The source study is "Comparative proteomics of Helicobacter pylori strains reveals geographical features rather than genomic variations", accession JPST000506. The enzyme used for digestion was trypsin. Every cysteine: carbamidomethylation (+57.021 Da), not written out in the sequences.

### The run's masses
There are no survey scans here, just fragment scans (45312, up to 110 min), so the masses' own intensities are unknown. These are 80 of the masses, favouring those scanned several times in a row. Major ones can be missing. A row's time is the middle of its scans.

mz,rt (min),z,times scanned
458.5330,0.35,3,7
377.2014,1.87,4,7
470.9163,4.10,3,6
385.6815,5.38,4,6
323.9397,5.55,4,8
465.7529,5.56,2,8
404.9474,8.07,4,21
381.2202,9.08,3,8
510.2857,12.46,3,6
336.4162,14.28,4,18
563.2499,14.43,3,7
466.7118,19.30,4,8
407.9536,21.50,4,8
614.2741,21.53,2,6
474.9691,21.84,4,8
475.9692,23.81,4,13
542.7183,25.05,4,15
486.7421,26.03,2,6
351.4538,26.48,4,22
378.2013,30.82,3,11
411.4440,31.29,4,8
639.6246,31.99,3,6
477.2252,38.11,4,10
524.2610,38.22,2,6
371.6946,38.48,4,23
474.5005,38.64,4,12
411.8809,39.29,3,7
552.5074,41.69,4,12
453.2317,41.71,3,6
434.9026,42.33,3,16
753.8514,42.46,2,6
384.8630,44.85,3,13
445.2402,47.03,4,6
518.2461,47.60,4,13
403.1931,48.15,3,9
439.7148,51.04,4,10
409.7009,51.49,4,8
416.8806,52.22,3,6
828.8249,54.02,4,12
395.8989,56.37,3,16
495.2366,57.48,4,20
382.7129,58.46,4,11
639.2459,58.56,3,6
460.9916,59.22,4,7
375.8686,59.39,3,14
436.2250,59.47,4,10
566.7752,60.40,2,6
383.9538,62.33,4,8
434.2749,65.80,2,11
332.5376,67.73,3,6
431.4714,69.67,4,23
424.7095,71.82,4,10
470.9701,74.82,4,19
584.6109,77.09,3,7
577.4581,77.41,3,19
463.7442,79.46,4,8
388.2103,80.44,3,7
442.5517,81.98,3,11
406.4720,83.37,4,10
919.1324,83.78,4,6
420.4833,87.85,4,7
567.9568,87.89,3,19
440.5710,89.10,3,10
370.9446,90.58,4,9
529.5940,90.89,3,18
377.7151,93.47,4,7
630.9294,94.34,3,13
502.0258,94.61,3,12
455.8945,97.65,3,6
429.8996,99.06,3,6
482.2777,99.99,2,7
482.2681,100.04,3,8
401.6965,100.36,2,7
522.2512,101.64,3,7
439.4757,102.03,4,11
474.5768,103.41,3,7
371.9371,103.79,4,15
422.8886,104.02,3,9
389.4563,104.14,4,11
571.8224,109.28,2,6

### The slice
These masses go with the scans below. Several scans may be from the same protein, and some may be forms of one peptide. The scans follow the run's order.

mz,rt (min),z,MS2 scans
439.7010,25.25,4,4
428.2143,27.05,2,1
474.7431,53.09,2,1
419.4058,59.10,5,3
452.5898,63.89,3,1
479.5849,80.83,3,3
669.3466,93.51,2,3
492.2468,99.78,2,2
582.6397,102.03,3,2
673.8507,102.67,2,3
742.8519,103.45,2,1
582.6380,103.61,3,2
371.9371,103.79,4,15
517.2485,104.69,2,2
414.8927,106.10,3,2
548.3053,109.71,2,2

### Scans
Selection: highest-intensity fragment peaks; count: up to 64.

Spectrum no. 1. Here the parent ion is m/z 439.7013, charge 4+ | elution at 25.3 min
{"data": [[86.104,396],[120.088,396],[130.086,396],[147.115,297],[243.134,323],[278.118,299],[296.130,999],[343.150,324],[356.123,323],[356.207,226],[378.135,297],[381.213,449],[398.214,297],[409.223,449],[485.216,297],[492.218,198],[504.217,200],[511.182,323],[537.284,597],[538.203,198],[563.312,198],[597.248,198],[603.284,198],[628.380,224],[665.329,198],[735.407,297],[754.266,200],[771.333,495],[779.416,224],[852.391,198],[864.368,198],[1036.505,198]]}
Best match: SAHLQMM[Oxidation]AVDEEHNK - 60%; SAHLQM[Oxidation]MAVDEEHNK - 30%
Positional isomers that this scan does not fully resolve.
Marked peaks for the first candidate:
y1-NH3+: 130.086
y1+: 147.115
b3+: 296.130
y3+: 398.214
b4+: 409.223
internal-DEEH: 511.182
b5+: 537.284
y6+: 771.333
y7-H2O+: 852.391

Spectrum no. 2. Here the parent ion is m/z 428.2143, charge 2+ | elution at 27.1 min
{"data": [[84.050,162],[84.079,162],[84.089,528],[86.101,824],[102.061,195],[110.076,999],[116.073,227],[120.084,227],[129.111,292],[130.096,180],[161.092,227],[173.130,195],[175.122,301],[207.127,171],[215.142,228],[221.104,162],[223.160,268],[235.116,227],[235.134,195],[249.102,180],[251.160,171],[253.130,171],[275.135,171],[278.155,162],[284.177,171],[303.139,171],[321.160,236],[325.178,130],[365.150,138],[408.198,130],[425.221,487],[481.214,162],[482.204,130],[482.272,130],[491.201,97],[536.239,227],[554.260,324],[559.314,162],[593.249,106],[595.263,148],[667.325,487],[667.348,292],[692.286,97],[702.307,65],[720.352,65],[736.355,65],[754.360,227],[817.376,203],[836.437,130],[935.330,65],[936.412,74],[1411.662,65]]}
Best match: TSLESYR - 95%
Marked peaks:
a2+: 161.092
y2-NH3+: 321.160
y3+: 425.221
y4-H2O+: 536.239
y4+: 554.260
y5+: 667.348
y6-H2O+: 736.355
y6+: 754.360

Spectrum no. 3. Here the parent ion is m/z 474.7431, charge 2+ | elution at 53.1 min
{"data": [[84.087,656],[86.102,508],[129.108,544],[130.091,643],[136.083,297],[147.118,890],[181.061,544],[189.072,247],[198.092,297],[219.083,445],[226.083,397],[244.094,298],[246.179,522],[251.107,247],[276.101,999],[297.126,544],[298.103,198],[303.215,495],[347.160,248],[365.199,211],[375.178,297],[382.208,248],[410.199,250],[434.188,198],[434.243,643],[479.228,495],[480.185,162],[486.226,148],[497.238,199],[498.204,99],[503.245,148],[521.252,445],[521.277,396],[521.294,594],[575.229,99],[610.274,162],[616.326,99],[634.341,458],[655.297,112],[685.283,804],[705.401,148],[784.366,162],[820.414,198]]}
Best match: QDALSMGVK - 99%
Marked peaks:
b2-H2O+: 226.083
b2+: 244.094
y2+: 246.179
internal-SMG: 276.101
b3-NH3+: 298.103
b4-H2O+: 410.199
y4+: 434.243
b5-H2O+: 497.238
y5+: 521.277
y7+: 705.401
b8-H2O+: 784.366
y8+: 820.414

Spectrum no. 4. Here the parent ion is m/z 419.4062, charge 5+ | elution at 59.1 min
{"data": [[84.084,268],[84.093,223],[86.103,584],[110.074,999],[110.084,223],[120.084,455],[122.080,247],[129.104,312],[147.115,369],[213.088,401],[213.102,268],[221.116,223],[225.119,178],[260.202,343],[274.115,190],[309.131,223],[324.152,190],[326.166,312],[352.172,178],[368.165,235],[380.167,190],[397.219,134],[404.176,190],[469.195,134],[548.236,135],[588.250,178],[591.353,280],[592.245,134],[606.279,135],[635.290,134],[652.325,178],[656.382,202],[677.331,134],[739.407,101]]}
Best match: no peptide assigned

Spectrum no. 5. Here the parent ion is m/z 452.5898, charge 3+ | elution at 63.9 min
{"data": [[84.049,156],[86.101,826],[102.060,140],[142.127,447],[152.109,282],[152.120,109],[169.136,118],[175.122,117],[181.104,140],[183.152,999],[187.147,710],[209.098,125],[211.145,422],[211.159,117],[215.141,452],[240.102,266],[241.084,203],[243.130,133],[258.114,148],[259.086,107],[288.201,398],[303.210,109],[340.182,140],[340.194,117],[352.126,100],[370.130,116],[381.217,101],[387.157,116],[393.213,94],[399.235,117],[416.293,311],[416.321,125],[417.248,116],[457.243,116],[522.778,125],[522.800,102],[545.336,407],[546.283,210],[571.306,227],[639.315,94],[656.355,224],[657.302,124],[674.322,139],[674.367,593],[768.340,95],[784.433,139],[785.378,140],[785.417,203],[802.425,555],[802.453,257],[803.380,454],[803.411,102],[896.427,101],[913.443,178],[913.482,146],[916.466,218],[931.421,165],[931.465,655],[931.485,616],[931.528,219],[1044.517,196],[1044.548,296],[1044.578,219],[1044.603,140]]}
Best match: LTPLEQEELRK - 99%
Marked peaks:
y2++: 152.109
a2+: 187.147
b2+: 215.141
y2+: 303.210
internal-PLE: 340.182
y6-NH3++: 393.213
internal-ELR: 399.235
y3+: 416.293
y7-H2O++: 457.243
y8++: 522.778
y4+: 545.336
y9++: 571.306
y5-H2O+: 656.355
y5+: 674.367
y6-H2O+: 784.433
y6-NH3+: 785.417
y6+: 802.453
y7-H2O+: 913.482
y7+: 931.485
y8+: 1044.578

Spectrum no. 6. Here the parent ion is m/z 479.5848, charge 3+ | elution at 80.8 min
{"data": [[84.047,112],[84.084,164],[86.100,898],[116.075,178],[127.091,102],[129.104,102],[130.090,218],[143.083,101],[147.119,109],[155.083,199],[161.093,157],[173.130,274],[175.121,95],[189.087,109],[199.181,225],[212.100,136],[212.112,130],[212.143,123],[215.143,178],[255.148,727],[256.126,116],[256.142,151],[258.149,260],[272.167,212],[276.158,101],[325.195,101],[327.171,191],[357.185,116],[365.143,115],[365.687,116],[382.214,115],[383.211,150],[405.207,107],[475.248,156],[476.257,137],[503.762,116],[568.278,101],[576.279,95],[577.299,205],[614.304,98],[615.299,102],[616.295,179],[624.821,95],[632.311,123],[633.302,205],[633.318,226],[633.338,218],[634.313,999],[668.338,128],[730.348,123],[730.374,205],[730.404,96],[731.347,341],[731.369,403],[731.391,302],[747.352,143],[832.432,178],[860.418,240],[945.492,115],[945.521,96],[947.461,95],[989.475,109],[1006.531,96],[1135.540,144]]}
Best match: TSLESYRGPGLEK - 90%
Marked peaks:
a2+: 161.093
b2+: 189.087
y2-H2O+: 258.149
y2+: 276.158
y9++: 503.762
y10++: 568.278
y11++: 624.821
y12++: 668.338
y9+: 1006.531

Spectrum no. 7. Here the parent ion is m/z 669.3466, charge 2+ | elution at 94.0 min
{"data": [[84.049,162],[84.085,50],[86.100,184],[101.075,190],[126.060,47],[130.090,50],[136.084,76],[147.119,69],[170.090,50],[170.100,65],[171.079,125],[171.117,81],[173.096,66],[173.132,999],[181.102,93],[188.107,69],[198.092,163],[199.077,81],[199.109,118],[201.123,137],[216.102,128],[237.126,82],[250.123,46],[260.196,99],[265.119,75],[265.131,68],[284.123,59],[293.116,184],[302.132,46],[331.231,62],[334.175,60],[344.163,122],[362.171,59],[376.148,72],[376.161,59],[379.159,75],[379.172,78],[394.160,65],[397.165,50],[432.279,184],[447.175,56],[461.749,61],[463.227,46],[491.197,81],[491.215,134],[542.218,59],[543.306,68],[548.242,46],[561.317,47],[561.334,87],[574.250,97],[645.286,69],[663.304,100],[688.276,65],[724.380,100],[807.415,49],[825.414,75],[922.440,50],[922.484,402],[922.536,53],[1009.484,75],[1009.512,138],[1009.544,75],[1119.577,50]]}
Best match: SIQSPTYETALK - 99%
Marked peaks:
a2+: 173.132
b2+: 201.123
y2+: 260.196
internal-ETA-H2O: 284.123
internal-ETA: 302.132
y3+: 331.231
internal-PTY: 362.171
internal-TYE-H2O: 376.148
internal-TYE: 394.160
y4+: 432.279
y8++: 461.749
y5-H2O+: 543.306
y5+: 561.317
y6+: 724.380
y7-H2O+: 807.415
y8+: 922.484
y9+: 1009.512
y10-H2O+: 1119.577

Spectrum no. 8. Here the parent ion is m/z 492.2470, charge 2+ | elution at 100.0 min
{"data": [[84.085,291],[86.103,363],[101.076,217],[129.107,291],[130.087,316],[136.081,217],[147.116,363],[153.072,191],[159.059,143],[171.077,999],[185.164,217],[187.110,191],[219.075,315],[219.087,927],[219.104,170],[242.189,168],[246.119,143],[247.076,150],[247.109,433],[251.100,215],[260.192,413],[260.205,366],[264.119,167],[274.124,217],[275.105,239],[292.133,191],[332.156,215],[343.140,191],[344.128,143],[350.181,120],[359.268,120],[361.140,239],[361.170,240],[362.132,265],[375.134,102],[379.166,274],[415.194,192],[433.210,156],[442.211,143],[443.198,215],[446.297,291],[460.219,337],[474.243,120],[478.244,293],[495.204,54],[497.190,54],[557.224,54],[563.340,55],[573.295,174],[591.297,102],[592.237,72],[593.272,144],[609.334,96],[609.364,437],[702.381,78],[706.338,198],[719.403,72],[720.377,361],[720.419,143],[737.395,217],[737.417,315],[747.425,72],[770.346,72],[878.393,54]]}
Best match: DMQYSVLK - 99%
Marked peaks:
y1-NH3+: 130.087
y2-H2O+: 242.189
b2+: 247.076
y2+: 260.192
y3+: 359.268
b3+: 375.134
y4+: 446.297
y5+: 609.364
y6-H2O+: 719.403
y6+: 737.417

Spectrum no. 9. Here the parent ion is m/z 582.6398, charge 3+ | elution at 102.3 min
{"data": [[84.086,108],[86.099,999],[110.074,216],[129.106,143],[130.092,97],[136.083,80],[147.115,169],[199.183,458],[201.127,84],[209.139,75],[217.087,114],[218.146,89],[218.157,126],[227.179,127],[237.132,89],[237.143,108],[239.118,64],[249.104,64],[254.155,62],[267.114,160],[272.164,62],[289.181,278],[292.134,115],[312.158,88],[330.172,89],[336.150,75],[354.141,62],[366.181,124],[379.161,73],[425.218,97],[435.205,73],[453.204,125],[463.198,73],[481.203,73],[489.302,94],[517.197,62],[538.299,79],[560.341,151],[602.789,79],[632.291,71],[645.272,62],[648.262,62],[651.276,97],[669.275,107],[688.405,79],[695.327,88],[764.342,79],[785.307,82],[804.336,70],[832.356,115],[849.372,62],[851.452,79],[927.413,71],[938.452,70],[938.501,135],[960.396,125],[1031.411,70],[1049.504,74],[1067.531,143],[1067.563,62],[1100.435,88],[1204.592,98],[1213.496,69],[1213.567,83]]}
Best match: ILTDVHESYQASIAAK - 99%
Marked peaks:
Imm-H: 110.074
y1+: 147.115
a2+: 199.183
y2-NH3+: 201.127
y2+: 218.146
b2+: 227.179
y3-NH3+: 272.164
internal-HES: 354.141
internal-SYQ: 379.161
internal-DVHE: 481.203
y5+: 489.302
y6+: 560.341
y7+: 688.405
y8+: 851.452
y9+: 938.501
y10+: 1067.531
y11+: 1204.592

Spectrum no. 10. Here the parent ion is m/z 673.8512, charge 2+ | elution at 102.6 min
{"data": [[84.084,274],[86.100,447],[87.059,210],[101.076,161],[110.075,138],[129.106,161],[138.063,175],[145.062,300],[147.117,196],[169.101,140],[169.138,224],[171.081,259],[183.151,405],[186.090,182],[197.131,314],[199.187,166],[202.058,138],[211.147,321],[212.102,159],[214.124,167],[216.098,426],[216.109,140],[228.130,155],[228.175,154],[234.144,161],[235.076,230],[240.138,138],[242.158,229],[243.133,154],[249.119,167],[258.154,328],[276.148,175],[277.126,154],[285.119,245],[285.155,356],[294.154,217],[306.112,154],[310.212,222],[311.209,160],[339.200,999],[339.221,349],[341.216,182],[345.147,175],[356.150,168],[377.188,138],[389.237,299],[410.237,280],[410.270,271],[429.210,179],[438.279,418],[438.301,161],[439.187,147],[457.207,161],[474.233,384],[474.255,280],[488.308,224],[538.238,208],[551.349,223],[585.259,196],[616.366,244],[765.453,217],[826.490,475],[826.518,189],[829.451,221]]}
Best match: SGAM[Oxidation]SAPIQVLEK - 90%
Marked peaks:
b2+: 145.062
b3+: 216.098
y3+: 389.237
b6-CH4SO+: 457.207
y4+: 488.308
y5+: 616.366
y7+: 826.490

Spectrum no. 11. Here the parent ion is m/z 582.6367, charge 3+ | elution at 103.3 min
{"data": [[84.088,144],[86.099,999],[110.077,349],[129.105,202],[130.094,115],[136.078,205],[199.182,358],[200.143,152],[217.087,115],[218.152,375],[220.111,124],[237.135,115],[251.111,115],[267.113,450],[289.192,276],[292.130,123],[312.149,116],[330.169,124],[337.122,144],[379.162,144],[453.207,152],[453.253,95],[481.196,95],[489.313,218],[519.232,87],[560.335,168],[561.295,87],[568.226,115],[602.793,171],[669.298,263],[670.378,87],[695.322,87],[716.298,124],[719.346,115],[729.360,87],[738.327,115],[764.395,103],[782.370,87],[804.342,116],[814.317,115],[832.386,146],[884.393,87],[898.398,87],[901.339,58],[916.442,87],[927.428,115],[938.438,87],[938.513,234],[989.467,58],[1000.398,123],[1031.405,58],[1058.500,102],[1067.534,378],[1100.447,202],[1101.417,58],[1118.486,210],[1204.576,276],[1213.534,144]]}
The same precursor as scan 9. Shared peaks include that scan's y2+, y5+, y6+, y10+ and y11+.
Best match: ILTDVHESYQASIAAK - 90%
Marked peaks:
Imm-L/I: 86.099
Imm-Y: 136.078
a2+: 199.182
y2+: 218.152
y3+: 289.192
internal-TDVH: 453.207
internal-DVHE: 481.196
y5+: 489.313
y6+: 560.335
y11++: 602.793
y7-H2O+: 670.378
b13++: 729.360
b9+: 1058.500
y10+: 1067.534
y11+: 1204.576

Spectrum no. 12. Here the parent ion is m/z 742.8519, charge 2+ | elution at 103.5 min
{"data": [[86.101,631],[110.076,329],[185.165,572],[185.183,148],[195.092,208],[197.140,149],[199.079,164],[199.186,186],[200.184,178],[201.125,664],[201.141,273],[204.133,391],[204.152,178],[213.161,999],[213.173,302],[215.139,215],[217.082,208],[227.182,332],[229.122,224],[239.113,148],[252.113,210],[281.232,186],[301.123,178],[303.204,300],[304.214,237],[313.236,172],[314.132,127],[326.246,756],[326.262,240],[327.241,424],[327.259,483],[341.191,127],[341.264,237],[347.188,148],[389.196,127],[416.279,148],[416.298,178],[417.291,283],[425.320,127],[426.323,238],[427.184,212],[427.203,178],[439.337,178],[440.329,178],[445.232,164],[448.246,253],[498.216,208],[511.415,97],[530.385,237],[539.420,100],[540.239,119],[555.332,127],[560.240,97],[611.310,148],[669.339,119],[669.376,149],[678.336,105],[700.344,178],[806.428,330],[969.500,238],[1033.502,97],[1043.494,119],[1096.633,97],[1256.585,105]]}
Best match: DIDTAYHNLTHGK - 99%
Marked peaks:
a2+: 201.125
y2+: 204.133
b2+: 229.122
y3+: 341.191
b4-H2O+: 427.184
b5-H2O+: 498.216
y5+: 555.332
y6+: 669.376
y7+: 806.428
y8+: 969.500
b9+: 1043.494
y11+: 1256.585

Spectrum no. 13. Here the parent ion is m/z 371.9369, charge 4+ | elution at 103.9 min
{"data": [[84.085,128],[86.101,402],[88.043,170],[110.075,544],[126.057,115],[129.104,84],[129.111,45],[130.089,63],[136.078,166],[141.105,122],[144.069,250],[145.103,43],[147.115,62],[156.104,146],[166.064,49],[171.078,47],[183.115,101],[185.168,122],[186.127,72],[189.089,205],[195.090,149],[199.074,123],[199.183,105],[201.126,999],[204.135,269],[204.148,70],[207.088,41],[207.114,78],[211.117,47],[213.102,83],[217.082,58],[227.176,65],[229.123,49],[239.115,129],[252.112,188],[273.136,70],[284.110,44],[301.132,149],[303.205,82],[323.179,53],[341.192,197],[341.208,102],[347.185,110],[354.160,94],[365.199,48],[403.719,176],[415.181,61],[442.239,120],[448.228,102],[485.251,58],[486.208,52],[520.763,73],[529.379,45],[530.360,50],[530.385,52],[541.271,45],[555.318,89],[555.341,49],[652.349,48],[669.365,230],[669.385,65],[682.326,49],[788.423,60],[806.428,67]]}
Same neutral mass as scan 12, at another charge and at about the same time. The peaks in common include scan 12's y2+, y3+, y5+, y6+ and y7+.
Best match: DIDTAYHNLTHGK - 99%
Marked peaks:
Imm-Y: 136.078
y1+: 147.115
a2+: 201.126
y2+: 204.135
y3+: 341.192
y7++: 403.719
y4+: 442.239
y8++: 485.251
internal-AYHN: 486.208
y9++: 520.763
y5+: 555.318
y6-NH3+: 652.349
y6+: 669.365
y7-H2O+: 788.423
y7+: 806.428

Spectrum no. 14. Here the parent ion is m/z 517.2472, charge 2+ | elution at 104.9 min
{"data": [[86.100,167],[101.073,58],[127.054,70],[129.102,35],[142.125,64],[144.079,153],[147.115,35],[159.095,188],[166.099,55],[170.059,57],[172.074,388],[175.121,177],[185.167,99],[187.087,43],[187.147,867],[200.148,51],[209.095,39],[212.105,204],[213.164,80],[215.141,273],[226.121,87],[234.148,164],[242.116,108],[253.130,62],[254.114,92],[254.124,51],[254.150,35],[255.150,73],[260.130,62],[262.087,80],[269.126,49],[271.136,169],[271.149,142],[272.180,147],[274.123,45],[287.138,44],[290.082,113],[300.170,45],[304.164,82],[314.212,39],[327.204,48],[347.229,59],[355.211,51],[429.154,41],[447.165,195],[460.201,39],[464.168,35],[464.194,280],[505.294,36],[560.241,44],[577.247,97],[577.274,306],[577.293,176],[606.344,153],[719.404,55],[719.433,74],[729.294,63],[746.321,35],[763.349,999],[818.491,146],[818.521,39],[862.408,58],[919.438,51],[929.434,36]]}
Best match: NGVWLCER - 99%
Marked peaks:
a2+: 144.079
Imm-W: 159.095
b2+: 172.074
y1+: 175.121
b3-H2O+: 253.130
b3-NH3+: 254.114
b3+: 271.136
internal-LC: 274.123
y2-NH3+: 287.138
internal-WL: 300.170
y2+: 304.164
y3-NH3+: 447.165
internal-WLC: 460.201
y3+: 464.194
y4-NH3+: 560.241
y4+: 577.274
y5-NH3+: 746.321
y5+: 763.349
y6+: 862.408
y7+: 919.438

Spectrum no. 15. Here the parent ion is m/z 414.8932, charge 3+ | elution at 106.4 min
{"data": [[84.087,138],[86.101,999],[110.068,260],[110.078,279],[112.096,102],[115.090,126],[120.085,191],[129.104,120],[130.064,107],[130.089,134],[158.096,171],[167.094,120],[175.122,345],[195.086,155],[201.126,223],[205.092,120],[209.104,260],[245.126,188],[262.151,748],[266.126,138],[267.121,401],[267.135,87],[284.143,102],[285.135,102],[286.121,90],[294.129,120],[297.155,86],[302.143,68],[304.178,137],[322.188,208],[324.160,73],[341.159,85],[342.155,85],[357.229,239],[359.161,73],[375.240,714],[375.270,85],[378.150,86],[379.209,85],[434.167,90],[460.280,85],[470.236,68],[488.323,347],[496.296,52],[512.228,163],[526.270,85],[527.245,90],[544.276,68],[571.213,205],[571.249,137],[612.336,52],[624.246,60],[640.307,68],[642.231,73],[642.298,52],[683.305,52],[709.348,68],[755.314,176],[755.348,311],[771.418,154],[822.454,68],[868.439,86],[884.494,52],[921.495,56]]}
Best match: IAHGFGGDLISR - 99%
Marked peaks:
y1-NH3+: 158.096
y1+: 175.122
y2-NH3+: 245.126
y2+: 262.151
internal-AHG: 266.126
b3-H2O+: 304.178
b3+: 322.188
y3-H2O+: 357.229
y3+: 375.240
b4+: 379.209
y4+: 488.323
b5+: 526.270
b8+: 755.348
b9+: 868.439
y9+: 921.495

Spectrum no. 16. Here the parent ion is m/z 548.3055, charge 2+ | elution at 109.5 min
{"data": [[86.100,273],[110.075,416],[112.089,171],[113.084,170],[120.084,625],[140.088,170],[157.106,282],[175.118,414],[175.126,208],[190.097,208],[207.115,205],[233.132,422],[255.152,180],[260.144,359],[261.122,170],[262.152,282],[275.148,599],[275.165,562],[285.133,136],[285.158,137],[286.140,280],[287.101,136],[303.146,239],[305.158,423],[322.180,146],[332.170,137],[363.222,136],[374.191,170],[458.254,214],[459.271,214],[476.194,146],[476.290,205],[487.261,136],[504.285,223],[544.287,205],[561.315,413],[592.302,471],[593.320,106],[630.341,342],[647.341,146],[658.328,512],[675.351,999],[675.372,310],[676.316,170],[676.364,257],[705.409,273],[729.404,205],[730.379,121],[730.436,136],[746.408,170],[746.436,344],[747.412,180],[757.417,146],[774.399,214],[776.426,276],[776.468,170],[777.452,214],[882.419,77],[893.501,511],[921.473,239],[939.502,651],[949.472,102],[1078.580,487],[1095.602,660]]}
Best match: RYAIGNVFR - 99%
Marked peaks:
Imm-F: 120.084
y1-H2O+: 157.106
y1+: 175.118
b2-NH3+: 303.146
y2-NH3+: 305.158
y2+: 322.180
b4-NH3+: 487.261
b4+: 504.285
b5-NH3+: 544.287
b5+: 561.315
b6-NH3+: 658.328
b6+: 675.351
y6+: 705.409
y7+: 776.426
b8+: 921.473
y8+: 939.502
parent+: 1095.602

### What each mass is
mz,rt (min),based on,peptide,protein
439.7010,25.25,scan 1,SAHLQMM[Oxidation]AVDEEHNK (site uncertain),secD
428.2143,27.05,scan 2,TSLESYR,kdsA
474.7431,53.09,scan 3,QDALSMGVK,Alcohol dehydrogenase (A0AAX0RHU4)
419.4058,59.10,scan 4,no label,-
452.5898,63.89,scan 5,LTPLEQEELRK,secD
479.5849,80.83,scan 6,TSLESYRGPGLEK,kdsA
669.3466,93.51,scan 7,SIQSPTYETALK,kdsA
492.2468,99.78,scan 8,DMQYSVLK,kdsA
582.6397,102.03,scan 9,ILTDVHESYQASIAAK,a variant or close relative of kdsA
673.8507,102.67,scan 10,SGAM[Oxidation]SAPIQVLEK,secD
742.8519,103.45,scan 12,DIDTAYHNLTHGK,Alcohol dehydrogenase (A0AAX0RHU4)
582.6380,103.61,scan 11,ILTDVHESYQASIAAK,a variant or close relative of kdsA
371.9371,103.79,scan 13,DIDTAYHNLTHGK,Alcohol dehydrogenase (A0AAX0RHU4)
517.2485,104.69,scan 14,NGVWLCER,kdsA
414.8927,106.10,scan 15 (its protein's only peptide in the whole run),IAHGFGGDLISR,ubiX (rests on one peptide)
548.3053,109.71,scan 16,RYAIGNVFR,hisS

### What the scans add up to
- Scans 1, 5 and 10: 3 peptides of Protein translocase subunit SecD (secD, O26074). These scans cover residues 127-137, 192-206 and 328-340 of its 525 residues.
- Scans 2, 6, 7, 8, 9, 11 and 14: 6 peptides of 2-dehydro-3-deoxyphosphooctonate aldolase (kdsA, P56060) or of its close relatives.
- Scans 3, 12 and 13: 2 peptides of Alcohol dehydrogenase (BB432_03775, A0AAX0RHU4). These scans cover residues 214-222 and 322-334 of its 348 residues.